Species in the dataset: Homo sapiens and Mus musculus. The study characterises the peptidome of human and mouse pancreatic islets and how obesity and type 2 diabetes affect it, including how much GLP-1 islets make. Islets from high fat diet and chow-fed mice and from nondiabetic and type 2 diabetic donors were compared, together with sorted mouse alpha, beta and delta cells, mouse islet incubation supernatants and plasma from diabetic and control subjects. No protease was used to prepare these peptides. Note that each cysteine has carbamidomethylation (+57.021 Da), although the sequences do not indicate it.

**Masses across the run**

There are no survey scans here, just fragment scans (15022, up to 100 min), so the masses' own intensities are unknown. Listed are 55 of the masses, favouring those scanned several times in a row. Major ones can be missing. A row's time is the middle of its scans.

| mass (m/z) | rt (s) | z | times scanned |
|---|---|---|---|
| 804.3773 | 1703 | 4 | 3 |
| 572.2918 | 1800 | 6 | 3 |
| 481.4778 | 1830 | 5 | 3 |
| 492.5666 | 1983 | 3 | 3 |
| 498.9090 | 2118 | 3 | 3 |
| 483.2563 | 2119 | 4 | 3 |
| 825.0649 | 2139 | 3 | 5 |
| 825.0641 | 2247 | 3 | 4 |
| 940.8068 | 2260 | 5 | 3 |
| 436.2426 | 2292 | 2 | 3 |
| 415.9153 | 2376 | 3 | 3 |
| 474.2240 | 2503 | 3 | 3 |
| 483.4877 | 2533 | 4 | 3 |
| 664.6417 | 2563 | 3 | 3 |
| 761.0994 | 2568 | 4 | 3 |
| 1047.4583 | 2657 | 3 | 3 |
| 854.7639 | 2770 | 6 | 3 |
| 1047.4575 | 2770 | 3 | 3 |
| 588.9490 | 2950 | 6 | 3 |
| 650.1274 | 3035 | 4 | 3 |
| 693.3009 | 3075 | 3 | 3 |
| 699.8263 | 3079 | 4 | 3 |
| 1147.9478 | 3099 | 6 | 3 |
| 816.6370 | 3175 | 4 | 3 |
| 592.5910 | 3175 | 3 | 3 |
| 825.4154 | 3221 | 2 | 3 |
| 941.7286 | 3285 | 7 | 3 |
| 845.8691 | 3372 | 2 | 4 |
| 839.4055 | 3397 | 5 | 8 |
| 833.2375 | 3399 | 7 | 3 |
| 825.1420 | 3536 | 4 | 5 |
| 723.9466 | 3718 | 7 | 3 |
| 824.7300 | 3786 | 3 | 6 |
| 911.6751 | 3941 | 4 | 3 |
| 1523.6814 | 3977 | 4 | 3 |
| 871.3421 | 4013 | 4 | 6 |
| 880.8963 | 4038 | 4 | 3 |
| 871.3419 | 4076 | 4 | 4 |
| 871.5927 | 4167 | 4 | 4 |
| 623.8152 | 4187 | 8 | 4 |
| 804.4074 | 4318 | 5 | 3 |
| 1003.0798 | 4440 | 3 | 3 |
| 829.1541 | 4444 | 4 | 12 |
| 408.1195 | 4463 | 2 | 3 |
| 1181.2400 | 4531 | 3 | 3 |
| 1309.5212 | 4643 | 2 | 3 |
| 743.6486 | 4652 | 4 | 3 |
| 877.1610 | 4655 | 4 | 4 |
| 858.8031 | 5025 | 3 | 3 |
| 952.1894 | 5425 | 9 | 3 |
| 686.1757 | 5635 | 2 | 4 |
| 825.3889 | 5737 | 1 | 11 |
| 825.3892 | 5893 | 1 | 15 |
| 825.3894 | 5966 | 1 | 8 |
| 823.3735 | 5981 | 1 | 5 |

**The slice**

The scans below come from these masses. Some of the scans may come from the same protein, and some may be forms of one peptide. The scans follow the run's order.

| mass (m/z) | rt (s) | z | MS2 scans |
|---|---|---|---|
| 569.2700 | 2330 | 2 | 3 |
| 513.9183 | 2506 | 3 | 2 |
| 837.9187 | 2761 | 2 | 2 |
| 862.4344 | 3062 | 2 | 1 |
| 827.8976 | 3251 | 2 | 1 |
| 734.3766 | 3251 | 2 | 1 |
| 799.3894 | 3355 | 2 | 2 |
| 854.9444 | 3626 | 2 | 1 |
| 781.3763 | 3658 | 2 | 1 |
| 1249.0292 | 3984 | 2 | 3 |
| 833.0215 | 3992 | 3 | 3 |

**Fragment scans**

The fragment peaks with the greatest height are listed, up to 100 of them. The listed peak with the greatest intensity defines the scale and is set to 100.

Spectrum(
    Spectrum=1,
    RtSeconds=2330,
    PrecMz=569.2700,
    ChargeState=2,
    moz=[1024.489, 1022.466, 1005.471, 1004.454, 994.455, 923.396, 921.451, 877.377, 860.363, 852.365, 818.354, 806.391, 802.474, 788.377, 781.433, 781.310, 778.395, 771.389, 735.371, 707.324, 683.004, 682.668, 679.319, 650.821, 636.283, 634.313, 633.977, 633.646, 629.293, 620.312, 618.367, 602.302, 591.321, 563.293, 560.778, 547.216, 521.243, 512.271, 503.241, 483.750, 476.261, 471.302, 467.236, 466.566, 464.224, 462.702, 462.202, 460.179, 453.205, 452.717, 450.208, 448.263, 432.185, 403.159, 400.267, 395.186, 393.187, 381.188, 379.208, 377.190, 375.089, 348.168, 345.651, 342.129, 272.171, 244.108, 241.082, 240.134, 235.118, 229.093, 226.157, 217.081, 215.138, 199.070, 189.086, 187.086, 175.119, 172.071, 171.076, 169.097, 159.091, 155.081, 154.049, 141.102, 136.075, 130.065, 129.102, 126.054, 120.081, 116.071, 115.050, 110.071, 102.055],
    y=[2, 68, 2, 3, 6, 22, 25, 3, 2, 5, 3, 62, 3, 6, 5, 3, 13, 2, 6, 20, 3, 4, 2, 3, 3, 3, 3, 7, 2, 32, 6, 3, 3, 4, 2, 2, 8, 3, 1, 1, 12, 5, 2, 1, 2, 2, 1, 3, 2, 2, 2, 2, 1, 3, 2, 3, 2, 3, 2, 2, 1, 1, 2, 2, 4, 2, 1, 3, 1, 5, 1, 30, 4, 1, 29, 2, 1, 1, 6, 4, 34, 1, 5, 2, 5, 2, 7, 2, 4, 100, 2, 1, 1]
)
Assignments: {"116.07": "y1+", "215.14": "y2+", "591.32": "y6+", "735.37": "y8+", "921.45": "y9+", "217.08": "b2+", "403.16": "b3+", "460.18": "b4+", "547.22": "b5+", "852.37": "b8+", "923.40": "b9+", "462.20": "b9++", "1022.47": "b10+", "199.07": "b2-H2O+", "1004.45": "b10-H2O+", "189.09": "a2+", "432.19": "a4+", "235.12": "int PH", "244.11": "int WG", "377.19": "int PHAA", "379.21": "int HAAV", "393.19": "int SPHA", "476.26": "int PHAAV", "102.06": "imm E", "110.07": "imm H", "159.09": "imm W"}
Candidates, best first:
  SEWGSPHAAVP - very likely, 95%

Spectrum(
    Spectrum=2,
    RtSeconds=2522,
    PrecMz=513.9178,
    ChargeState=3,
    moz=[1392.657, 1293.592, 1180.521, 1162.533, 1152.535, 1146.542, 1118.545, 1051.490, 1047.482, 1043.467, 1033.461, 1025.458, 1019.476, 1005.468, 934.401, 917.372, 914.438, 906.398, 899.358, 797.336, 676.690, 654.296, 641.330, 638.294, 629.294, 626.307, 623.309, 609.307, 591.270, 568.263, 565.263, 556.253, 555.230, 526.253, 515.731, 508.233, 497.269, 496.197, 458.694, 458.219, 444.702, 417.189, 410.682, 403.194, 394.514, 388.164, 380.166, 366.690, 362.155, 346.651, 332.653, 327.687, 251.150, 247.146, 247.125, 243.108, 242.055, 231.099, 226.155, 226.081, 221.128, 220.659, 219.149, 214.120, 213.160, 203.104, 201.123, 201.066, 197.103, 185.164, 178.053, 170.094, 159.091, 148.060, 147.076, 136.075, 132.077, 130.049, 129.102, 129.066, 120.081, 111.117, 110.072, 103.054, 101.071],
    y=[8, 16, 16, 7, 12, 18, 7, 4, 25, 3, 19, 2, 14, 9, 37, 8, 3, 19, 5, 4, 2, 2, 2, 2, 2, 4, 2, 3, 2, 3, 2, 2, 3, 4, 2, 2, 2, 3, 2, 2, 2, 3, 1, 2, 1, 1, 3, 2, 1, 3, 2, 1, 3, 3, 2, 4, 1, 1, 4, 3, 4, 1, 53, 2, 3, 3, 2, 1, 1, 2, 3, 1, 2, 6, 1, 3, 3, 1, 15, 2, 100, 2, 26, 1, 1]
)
Assignments: {"148.06": "y1+", "247.13": "y2+", "497.27": "y4+", "641.33": "y6+", "914.44": "y8+", "1051.49": "y9+", "526.25": "y9++", "247.15": "b2+", "626.31": "b5+", "1043.47": "b9+", "1180.52": "b10+", "1293.59": "b11+", "1392.66": "b12+", "130.05": "y1-H2O+", "623.31": "y6-H2O+", "1025.46": "b9-H2O+", "1162.53": "b10-H2O+", "638.29": "b11-H2O++", "219.15": "a2+", "1152.54": "a10+", "508.23": "precursor-NH3+++", "185.16": "int LV-CO", "213.16": "int LV", "214.12": "int VN", "243.11": "int NQ", "251.15": "int HL", "380.17": "int NQH", "101.07": "imm Q", "110.07": "imm H", "120.08": "imm F"}
Candidates, best first:
  FVNQHLCGSHLVE - near certain, 99%

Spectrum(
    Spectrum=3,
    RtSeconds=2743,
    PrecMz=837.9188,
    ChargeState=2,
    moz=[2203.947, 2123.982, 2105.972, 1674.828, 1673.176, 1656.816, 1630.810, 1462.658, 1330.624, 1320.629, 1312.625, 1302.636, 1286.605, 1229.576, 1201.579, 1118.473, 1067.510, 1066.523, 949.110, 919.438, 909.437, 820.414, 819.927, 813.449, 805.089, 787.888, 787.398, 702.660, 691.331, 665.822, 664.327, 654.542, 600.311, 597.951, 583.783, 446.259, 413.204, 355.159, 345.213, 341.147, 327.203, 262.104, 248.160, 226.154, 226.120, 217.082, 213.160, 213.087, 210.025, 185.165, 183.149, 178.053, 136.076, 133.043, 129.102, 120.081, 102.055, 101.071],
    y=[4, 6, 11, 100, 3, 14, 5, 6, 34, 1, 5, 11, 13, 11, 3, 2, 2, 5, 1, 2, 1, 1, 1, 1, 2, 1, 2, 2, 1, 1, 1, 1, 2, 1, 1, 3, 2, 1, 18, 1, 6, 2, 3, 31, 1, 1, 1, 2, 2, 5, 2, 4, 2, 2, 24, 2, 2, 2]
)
Assignments: {"248.16": "y2+", "345.21": "y3+", "446.26": "y4+", "1302.64": "y11+", "1462.66": "y12+", "213.16": "b2+", "919.44": "b8+", "1066.52": "b9+", "1229.58": "b10+", "1330.62": "b11+", "665.82": "b11++", "102.06": "y1-H2O+", "327.20": "y3-H2O+", "1312.63": "b11-H2O+", "185.17": "a2+", "1201.58": "a10+", "1674.83": "precursor+", "120.08": "imm F", "133.04": "imm C(cam)", "136.08": "imm Y"}
Candidates, best first:
  LVCGERGFFYTPKT - near certain, 99%

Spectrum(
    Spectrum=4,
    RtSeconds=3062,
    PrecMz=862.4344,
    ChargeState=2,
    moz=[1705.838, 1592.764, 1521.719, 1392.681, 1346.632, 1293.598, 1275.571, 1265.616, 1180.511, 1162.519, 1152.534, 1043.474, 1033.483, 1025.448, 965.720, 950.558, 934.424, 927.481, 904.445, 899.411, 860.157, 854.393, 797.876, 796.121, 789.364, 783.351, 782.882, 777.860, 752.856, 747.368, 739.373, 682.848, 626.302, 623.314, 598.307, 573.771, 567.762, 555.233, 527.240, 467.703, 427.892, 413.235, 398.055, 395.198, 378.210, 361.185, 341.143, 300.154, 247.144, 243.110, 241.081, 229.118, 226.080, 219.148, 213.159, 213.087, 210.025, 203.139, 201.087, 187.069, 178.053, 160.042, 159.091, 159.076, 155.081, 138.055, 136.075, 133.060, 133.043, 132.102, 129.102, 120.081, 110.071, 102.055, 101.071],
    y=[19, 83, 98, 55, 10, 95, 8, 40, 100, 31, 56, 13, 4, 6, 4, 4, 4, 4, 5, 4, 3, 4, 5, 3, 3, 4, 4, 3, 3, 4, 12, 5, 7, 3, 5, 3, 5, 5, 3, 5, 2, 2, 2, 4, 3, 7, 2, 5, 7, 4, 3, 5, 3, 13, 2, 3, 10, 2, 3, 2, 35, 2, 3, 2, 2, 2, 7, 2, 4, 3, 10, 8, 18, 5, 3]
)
Relative to scan 2, the neutral mass is about 184.12 Da heavier. Recurring here: scan 2's b2+, b5+, b9+, b10+, b11+ and b12+.
Assignments: {"132.10": "y1+", "203.14": "y2+", "413.24": "y8++", "739.37": "y13++", "247.14": "b2+", "361.19": "b3+", "626.30": "b5+", "899.41": "b7+", "1043.47": "b9+", "1180.51": "b10+", "1293.60": "b11+", "1392.68": "b12+", "1521.72": "b13+", "1592.76": "b14+", "1346.63": "y12-NH3+", "1025.45": "b9-H2O+", "1162.52": "b10-H2O+", "752.86": "b13-NH3++", "219.15": "a2+", "598.31": "a5+", "1152.53": "a10+", "1265.62": "a11+", "201.09": "int EA", "213.16": "int LV", "229.12": "int VE", "243.11": "int NQ", "300.15": "int VEA", "101.07": "imm Q", "102.06": "imm E", "110.07": "imm H", "120.08": "imm F", "133.04": "imm C(cam)"}
Candidates, best first:
  FVNQHLCGSHLVEAL - near certain, 99%

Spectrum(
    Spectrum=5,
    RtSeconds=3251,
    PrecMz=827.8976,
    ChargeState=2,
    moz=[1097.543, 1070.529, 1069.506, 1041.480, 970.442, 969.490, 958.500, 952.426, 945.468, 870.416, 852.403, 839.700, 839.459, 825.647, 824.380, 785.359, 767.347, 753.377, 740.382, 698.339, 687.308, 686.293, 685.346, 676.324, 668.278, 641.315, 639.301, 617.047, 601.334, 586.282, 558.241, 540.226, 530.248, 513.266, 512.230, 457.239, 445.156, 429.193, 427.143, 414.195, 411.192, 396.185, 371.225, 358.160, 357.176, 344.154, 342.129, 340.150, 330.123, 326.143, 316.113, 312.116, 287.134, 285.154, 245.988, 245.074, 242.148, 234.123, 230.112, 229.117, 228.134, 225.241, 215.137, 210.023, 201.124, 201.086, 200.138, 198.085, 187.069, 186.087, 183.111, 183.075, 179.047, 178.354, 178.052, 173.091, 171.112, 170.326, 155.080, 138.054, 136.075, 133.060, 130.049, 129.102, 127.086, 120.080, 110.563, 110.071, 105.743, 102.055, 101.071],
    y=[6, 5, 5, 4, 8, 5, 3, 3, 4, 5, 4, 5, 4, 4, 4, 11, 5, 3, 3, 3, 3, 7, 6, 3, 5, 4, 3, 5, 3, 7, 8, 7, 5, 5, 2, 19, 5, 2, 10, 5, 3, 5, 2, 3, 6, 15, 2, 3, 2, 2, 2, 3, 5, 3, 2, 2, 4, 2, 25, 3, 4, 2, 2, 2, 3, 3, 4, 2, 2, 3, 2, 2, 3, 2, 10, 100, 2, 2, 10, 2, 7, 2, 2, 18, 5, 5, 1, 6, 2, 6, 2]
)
Assignments: {"173.09": "y2+", "230.11": "y3+", "287.13": "y4+", "344.15": "y5+", "457.24": "y6+", "586.28": "y7+", "685.35": "y8+", "870.42": "y10+", "969.49": "y11+", "1097.54": "y12+", "201.09": "b2+", "330.12": "b3+", "445.16": "b4+", "558.24": "b5+", "686.29": "b6+", "785.36": "b7+", "970.44": "b9+", "1069.51": "b10+", "155.08": "y2-H2O+", "852.40": "y10-H2O+", "183.08": "b2-H2O+", "312.12": "b3-H2O+", "427.14": "b4-H2O+", "540.23": "b5-H2O+", "668.28": "b6-H2O+", "767.35": "b7-H2O+", "824.38": "b8-H2O+", "952.43": "b9-H2O+", "102.06": "a1+", "171.11": "int LG", "186.09": "int GQ", "200.14": "int QV-CO", "201.12": "int DL-CO", "228.13": "int QV", "229.12": "int DL", "242.15": "int LQ", "245.07": "int ED", "285.15": "int QVG", "316.11": "int AED", "340.15": "int EDL-H2O", "357.18": "int DLQ", "358.16": "int EDL", "414.20": "int GQVE", "429.19": "int AEDL", "101.07": "imm Q"}
Candidates, best first:
  EAEDLQVGQVELGGGPG - near certain, 99%

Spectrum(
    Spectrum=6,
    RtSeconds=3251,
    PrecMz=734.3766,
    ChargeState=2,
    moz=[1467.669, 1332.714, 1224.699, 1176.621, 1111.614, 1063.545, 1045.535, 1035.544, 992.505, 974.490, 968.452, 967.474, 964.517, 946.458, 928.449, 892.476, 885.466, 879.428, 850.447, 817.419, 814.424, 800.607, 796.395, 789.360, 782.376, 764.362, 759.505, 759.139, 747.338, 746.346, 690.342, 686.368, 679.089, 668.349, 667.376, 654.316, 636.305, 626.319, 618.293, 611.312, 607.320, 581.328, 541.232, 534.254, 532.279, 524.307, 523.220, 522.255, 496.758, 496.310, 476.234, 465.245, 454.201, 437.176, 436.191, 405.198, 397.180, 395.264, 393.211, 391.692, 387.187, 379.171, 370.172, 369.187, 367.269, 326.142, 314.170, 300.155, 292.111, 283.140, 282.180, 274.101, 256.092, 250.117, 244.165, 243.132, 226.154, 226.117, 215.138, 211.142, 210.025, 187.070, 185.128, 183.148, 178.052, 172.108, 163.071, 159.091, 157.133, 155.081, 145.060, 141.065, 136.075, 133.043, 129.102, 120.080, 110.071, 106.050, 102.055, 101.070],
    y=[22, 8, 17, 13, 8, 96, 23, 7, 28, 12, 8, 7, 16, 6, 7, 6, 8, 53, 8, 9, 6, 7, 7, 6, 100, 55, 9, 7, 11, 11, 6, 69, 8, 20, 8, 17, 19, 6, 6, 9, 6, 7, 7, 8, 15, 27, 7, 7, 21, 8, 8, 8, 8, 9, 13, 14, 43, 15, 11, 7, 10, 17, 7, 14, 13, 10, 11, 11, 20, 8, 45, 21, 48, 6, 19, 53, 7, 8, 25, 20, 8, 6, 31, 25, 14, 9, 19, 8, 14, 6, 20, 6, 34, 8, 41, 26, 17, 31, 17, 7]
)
Assignments: {"106.05": "y1+", "163.07": "y2+", "292.11": "y3+", "405.20": "y4+", "476.23": "y5+", "686.37": "y7+", "814.42": "y8+", "326.14": "b5+", "397.18": "b6+", "454.20": "b7+", "541.23": "b8+", "654.32": "b9+", "782.38": "b10+", "879.43": "b11+", "992.51": "b12+", "1063.55": "b13+", "1176.62": "b14+", "145.06": "y2-H2O+", "274.10": "y3-H2O+", "387.19": "y4-H2O+", "668.35": "y7-H2O+", "379.17": "b6-H2O+", "436.19": "b7-H2O+", "523.22": "b8-H2O+", "636.31": "b9-H2O+", "764.36": "b10-H2O+", "974.49": "b12-H2O+", "1045.54": "b13-H2O+", "369.19": "a6+", "626.32": "a9+", "964.52": "a12+", "1035.54": "a13+", "155.08": "int GP", "157.13": "int LA-CO", "183.15": "int PL-CO", "185.13": "int LA", "187.07": "int EG", "211.14": "int PL", "215.14": "int LE-CO", "226.12": "int QP", "243.13": "int LE", "282.18": "int PLA", "283.14": "int GPGA", "300.16": "int LEG", "314.17": "int ALE", "370.17": "int PGAGS", "395.26": "int PLAL", "524.31": "int PLALE", "581.33": "int PLALEG", "101.07": "imm Q", "102.06": "imm E"}
Candidates, best first:
  GGGPGAGSLQPLALEGS - near certain, 99%

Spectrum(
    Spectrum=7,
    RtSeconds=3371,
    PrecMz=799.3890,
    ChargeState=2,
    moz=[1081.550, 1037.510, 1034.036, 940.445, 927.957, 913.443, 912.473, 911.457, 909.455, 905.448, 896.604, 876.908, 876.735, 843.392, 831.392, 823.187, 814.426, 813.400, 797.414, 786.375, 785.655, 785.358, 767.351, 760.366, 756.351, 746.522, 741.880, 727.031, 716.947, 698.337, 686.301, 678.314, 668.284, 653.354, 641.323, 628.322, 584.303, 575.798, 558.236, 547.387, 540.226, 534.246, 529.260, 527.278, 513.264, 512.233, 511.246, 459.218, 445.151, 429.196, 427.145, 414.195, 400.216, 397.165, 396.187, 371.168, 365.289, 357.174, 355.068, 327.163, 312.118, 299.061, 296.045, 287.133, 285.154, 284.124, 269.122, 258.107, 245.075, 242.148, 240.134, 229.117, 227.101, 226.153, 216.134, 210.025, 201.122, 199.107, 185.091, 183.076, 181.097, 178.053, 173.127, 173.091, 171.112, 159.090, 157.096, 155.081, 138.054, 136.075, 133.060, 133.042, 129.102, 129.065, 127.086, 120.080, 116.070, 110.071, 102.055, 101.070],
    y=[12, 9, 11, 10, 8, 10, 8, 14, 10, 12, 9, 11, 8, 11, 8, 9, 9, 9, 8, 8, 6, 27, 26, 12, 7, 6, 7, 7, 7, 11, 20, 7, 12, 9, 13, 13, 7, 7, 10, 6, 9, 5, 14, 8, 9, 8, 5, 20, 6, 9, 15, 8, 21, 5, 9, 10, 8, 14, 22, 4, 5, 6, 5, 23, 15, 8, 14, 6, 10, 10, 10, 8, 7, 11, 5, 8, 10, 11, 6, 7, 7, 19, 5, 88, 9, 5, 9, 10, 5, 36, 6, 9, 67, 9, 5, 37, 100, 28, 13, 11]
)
Relative to scan 5, this peptide measures about 57.02 Da lighter. Recurring here: scan 5's b4+, b5+, b6+ and b7+. Shifted by that mass: scan 5's y2+ to 116.07 (y1+ here), y3+ to 173.09 (y2+ here), y5+ to 287.13 (y4+ here), y6+ to 400.22 (y5+ here), y7+ to 529.26 (y6+ here).
Assignments: {"116.07": "y1+", "173.09": "y2+", "287.13": "y4+", "400.22": "y5+", "529.26": "y6+", "628.32": "y7+", "813.40": "y9+", "912.47": "y10+", "445.15": "b4+", "558.24": "b5+", "686.30": "b6+", "785.36": "b7+", "155.08": "y2-H2O+", "269.12": "y4-H2O+", "511.25": "y6-H2O+", "183.08": "b2-H2O+", "312.12": "b3-H2O+", "427.15": "b4-H2O+", "540.23": "b5-H2O+", "668.28": "b6-H2O+", "767.35": "b7-H2O+", "102.06": "a1+", "285.15": "int QVG", "357.17": "int DLQ", "414.20": "int GQVE", "429.20": "int AEDL", "101.07": "imm Q"}
Candidates, best first:
  EAEDLQVGQVELGGGP - near certain, 99%

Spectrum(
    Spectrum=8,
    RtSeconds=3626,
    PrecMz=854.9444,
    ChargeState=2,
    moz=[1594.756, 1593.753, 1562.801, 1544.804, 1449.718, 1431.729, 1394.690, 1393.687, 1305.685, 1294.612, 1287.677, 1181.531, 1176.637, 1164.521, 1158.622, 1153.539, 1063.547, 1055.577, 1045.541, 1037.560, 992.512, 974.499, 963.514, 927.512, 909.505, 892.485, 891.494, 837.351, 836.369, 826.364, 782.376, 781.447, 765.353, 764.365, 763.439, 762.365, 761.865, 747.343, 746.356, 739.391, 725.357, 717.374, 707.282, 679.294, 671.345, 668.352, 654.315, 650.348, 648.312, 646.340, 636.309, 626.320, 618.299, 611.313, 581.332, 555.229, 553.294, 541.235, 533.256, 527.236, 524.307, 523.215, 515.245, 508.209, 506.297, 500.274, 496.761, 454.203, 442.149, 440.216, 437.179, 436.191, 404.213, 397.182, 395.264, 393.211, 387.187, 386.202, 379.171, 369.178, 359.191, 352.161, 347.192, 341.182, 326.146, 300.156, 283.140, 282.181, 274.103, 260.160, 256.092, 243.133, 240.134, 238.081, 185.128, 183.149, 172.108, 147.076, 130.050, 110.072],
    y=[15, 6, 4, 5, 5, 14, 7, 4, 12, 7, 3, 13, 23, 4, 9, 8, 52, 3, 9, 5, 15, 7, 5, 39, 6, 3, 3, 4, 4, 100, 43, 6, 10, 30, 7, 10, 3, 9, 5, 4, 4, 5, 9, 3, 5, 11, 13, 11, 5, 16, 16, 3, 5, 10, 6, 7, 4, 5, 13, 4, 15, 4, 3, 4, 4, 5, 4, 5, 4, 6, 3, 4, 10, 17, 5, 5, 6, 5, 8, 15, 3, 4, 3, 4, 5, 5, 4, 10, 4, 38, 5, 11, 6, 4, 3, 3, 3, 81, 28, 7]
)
Compared with scan 6, the neutral mass is about 241.14 Da heavier. The peaks in common include that scan's b6+, b7+, b8+, b9+, b10+, b12+, b13+ and b14+. Moved by the same mass: scan 6's y1+ to 347.19 (y3+ here), y2+ to 404.21 (y4+ here), y3+ to 533.26 (y5+ here), y4+ to 646.34 (y6+ here), y5+ to 717.37 (y7+ here).
Assignments: {"147.08": "y1+", "260.16": "y2+", "347.19": "y3+", "404.21": "y4+", "533.26": "y5+", "646.34": "y6+", "717.37": "y7+", "927.51": "y9+", "1055.58": "y10+", "326.15": "b5+", "397.18": "b6+", "454.20": "b7+", "541.24": "b8+", "654.32": "b9+", "782.38": "b10+", "992.51": "b12+", "1063.55": "b13+", "1176.64": "b14+", "1305.69": "b15+", "1449.72": "b17+", "1562.80": "b18+", "130.05": "y1-NH3+", "243.13": "y2-NH3+", "386.20": "y4-H2O+", "387.19": "y4-NH3+", "515.25": "y5-H2O+", "909.51": "y9-H2O+", "1037.56": "y10-H2O+", "379.17": "b6-H2O+", "436.19": "b7-H2O+", "636.31": "b9-H2O+", "764.37": "b10-H2O+", "765.35": "b10-NH3+", "974.50": "b12-H2O+", "1045.54": "b13-H2O+", "1158.62": "b14-H2O+", "1287.68": "b15-H2O+", "1431.73": "b17-H2O+", "1544.80": "b18-H2O+", "626.32": "a9+", "185.13": "int LA", "256.09": "int EGS-H2O", "274.10": "int EGS", "282.18": "int PLA", "283.14": "int GPGA", "300.16": "int LEG", "395.26": "int PLAL", "524.31": "int PLALE", "581.33": "int PLALEG"}
Candidates, best first:
  GGGPGAGSLQPLALEGSLQ - near certain, 99%

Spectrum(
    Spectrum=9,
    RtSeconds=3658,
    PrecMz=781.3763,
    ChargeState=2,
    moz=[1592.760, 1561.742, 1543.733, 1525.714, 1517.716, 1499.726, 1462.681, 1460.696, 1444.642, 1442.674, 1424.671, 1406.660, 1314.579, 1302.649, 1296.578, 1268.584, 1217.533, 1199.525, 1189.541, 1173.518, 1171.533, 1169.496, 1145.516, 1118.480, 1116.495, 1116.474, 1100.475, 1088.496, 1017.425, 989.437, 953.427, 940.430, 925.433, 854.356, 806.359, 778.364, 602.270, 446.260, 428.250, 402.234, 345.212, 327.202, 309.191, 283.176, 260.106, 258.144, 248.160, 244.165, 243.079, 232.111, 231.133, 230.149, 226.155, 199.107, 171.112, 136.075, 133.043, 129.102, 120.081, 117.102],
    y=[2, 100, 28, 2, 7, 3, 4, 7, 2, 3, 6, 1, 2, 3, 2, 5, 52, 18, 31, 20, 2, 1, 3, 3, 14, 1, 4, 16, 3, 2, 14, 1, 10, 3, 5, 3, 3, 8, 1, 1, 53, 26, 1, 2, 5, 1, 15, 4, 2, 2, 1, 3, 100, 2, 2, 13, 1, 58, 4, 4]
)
Relative to scan 3, the neutral mass is about 113.09 Da lighter. The peaks in common include scan 3's y2+, y3+, y4+, y11+ and y12+. Shifted by that mass: scan 3's b8+ to 806.36 (b7+ here), b9+ to 953.43 (b8+ here), b10+ to 1116.50 (b9+ here), b11+ to 1217.53 (b10+ here).
Assignments: {"248.16": "y2+", "345.21": "y3+", "446.26": "y4+", "1302.65": "y11+", "1462.68": "y12+", "260.11": "b2+", "602.27": "b5+", "806.36": "b7+", "953.43": "b8+", "1116.50": "b9+", "1217.53": "b10+", "1314.58": "b11+", "1442.67": "b12+", "230.15": "y2-H2O+", "231.13": "y2-NH3+", "327.20": "y3-H2O+", "428.25": "y4-H2O+", "1199.53": "b10-H2O+", "1296.58": "b11-H2O+", "1424.67": "b12-H2O+", "232.11": "a2+", "778.36": "a7+", "925.43": "a8+", "1088.50": "a9+", "1189.54": "a10+", "1561.74": "precursor+", "120.08": "imm F", "133.04": "imm C(cam)", "136.08": "imm Y"}
Candidates, best first:
  VCGERGFFYTPKT - near certain, 99%

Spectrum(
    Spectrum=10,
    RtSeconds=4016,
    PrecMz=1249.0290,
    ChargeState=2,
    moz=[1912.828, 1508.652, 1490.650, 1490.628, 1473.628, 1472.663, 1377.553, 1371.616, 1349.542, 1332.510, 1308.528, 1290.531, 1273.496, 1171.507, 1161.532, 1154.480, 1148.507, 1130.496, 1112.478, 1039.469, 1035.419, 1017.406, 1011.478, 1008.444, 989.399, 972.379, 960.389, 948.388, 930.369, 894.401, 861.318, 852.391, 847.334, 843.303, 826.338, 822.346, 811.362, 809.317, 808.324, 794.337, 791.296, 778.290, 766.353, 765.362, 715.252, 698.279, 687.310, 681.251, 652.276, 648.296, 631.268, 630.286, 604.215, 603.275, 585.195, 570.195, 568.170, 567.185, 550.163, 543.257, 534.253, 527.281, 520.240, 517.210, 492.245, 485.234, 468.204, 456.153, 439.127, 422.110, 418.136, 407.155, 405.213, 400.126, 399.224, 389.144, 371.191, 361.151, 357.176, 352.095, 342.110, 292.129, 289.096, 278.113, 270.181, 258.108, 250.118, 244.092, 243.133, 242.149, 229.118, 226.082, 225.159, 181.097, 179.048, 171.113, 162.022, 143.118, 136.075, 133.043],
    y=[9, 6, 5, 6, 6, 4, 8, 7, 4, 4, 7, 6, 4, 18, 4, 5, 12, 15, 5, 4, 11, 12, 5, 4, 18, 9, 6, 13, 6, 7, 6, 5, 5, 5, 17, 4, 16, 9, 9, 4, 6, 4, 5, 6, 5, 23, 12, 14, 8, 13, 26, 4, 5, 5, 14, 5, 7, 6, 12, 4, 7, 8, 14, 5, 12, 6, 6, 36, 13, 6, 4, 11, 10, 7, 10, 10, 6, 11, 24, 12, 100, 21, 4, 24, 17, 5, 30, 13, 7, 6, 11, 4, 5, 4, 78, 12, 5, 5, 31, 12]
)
Assignments: {"179.05": "y1+", "342.11": "y2+", "456.15": "y3+", "585.20": "y4+", "698.28": "y5+", "826.34": "y6+", "989.40": "y7+", "1349.54": "y10+", "171.11": "b2+", "270.18": "b3+", "399.22": "b4+", "527.28": "b5+", "687.31": "b6+", "847.33": "b7+", "948.39": "b8+", "1035.42": "b9+", "1148.51": "b10+", "1308.53": "b11+", "1508.65": "b13+", "439.13": "y3-NH3+", "567.19": "y4-H2O+", "568.17": "y4-NH3+", "681.25": "y5-NH3+", "808.32": "y6-H2O+", "809.32": "y6-NH3+", "972.38": "y7-NH3+", "1171.51": "y9-H2O+", "1332.51": "y10-NH3+", "930.37": "b8-H2O+", "1017.41": "b9-H2O+", "1130.50": "b10-H2O+", "1290.53": "b11-H2O+", "1377.55": "b12-H2O+", "1490.65": "b13-H2O+", "143.12": "a2+", "226.08": "int EN-H2O", "229.12": "int VE", "242.15": "int QL", "243.13": "int LE", "244.09": "int EN", "250.12": "int NY-CO", "258.11": "int EQ", "278.11": "int NY", "289.10": "int QC", "292.13": "int YQ", "357.18": "int VEQ", "361.15": "int SIC", "371.19": "int QLE", "389.14": "int ENY-H2O", "400.13": "int EQC-H2O", "405.21": "int LYQ", "407.16": "int ENY", "418.14": "int EQC", "485.23": "int QLEN", "492.25": "int SLYQ", "517.21": "int VEQC", "520.24": "int LENY", "534.25": "int YQLE", "133.04": "imm C(cam)", "136.08": "imm Y"}
Candidates, best first:
  GIVEQCCTSICSLYQLENYC - near certain, 99%

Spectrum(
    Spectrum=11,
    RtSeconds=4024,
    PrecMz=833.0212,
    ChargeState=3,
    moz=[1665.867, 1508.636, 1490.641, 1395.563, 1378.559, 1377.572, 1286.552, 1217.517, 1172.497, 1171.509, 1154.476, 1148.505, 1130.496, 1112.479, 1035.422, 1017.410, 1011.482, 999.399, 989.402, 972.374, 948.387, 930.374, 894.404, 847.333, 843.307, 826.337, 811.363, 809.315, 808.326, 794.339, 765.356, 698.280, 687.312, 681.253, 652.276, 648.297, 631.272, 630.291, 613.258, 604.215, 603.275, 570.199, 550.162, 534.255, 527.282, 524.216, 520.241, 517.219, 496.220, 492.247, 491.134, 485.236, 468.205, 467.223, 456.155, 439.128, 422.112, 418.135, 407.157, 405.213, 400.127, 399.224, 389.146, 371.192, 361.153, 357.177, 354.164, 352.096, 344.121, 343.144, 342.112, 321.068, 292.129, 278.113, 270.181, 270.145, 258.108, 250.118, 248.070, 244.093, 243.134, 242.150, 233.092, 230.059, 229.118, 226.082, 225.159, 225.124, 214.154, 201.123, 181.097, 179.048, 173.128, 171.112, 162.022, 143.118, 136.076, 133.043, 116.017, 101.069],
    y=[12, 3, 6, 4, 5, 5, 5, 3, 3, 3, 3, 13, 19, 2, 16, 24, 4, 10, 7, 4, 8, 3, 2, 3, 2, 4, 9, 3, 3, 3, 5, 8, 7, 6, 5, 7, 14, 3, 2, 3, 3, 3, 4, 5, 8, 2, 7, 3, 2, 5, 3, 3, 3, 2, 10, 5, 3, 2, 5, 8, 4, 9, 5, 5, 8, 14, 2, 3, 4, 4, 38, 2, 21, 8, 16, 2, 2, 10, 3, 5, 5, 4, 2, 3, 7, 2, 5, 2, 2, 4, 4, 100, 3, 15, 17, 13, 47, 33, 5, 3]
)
The same neutral mass as scan 10, in a different charge state and at about the same time. Recurring here: scan 10's b9+, b10+, y1+, y2+, y3+, y5+, y6+ and y7+.
Assignments: {"179.05": "y1+", "342.11": "y2+", "456.16": "y3+", "698.28": "y5+", "826.34": "y6+", "989.40": "y7+", "171.11": "b2+", "270.18": "b3+", "399.22": "b4+", "527.28": "b5+", "687.31": "b6+", "948.39": "b8+", "1035.42": "b9+", "1148.51": "b10+", "1395.56": "b12+", "439.13": "y3-NH3+", "681.25": "y5-NH3+", "808.33": "y6-H2O+", "809.32": "y6-NH3+", "972.37": "y7-NH3+", "1171.51": "y9-H2O+", "1172.50": "y9-NH3+", "930.37": "b8-H2O+", "1017.41": "b9-H2O+", "1130.50": "b10-H2O+", "1490.64": "b13-H2O+", "143.12": "a2+", "173.13": "int SI-CO", "201.12": "int SI", "214.15": "int QL-CO", "225.12": "int LE-H2O", "226.08": "int EN-H2O", "229.12": "int VE", "230.06": "int CS-H2O", "242.15": "int QL", "243.13": "int LE", "244.09": "int EN", "248.07": "int CS", "250.12": "int NY-CO", "258.11": "int EQ", "278.11": "int NY", "292.13": "int YQ", "321.07": "int CC", "343.14": "int SIC-H2O", "357.18": "int VEQ", "361.15": "int SIC", "371.19": "int QLE", "389.15": "int ENY-H2O", "400.13": "int EQC-H2O", "405.21": "int LYQ", "407.16": "int ENY", "418.14": "int EQC", "422.11": "int CCT", "485.24": "int QLEN", "492.25": "int SLYQ", "520.24": "int LENY", "524.22": "int CSLY", "534.26": "int YQLE", "101.07": "imm Q", "133.04": "imm C(cam)", "136.08": "imm Y"}
Candidates, best first:
  GIVEQCCTSICSLYQLENYC - near certain, 99%

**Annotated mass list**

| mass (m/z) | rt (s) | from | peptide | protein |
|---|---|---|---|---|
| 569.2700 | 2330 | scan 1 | SEWGSPHAAVP | PPY |
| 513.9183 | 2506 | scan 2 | FVNQHLCGSHLVE | INS (or a close relative) |
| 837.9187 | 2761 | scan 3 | LVCGERGFFYTPKT | INS (or a close relative) |
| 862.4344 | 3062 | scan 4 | FVNQHLCGSHLVEAL | INS (or a close relative) |
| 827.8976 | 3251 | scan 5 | EAEDLQVGQVELGGGPG | INS |
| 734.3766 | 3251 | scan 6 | GGGPGAGSLQPLALEGS | INS |
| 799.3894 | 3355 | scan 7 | EAEDLQVGQVELGGGP | INS |
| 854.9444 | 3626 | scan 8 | GGGPGAGSLQPLALEGSLQ | INS |
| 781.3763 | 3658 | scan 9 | VCGERGFFYTPKT | INS (or a close relative) |
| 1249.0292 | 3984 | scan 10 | GIVEQCCTSICSLYQLENYC | INS |
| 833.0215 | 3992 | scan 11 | GIVEQCCTSICSLYQLENYC | INS |

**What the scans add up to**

- Scans 2, 3, 4, 5, 6, 7, 8, 9, 10 and 11: 9 peptides of Insulin (INS, P01308, Homo sapiens). These scans cover residues 25-39, 41-54, 57-87 and 90-109 of its 110 residues. 4 of the peptides could also come from a close relative.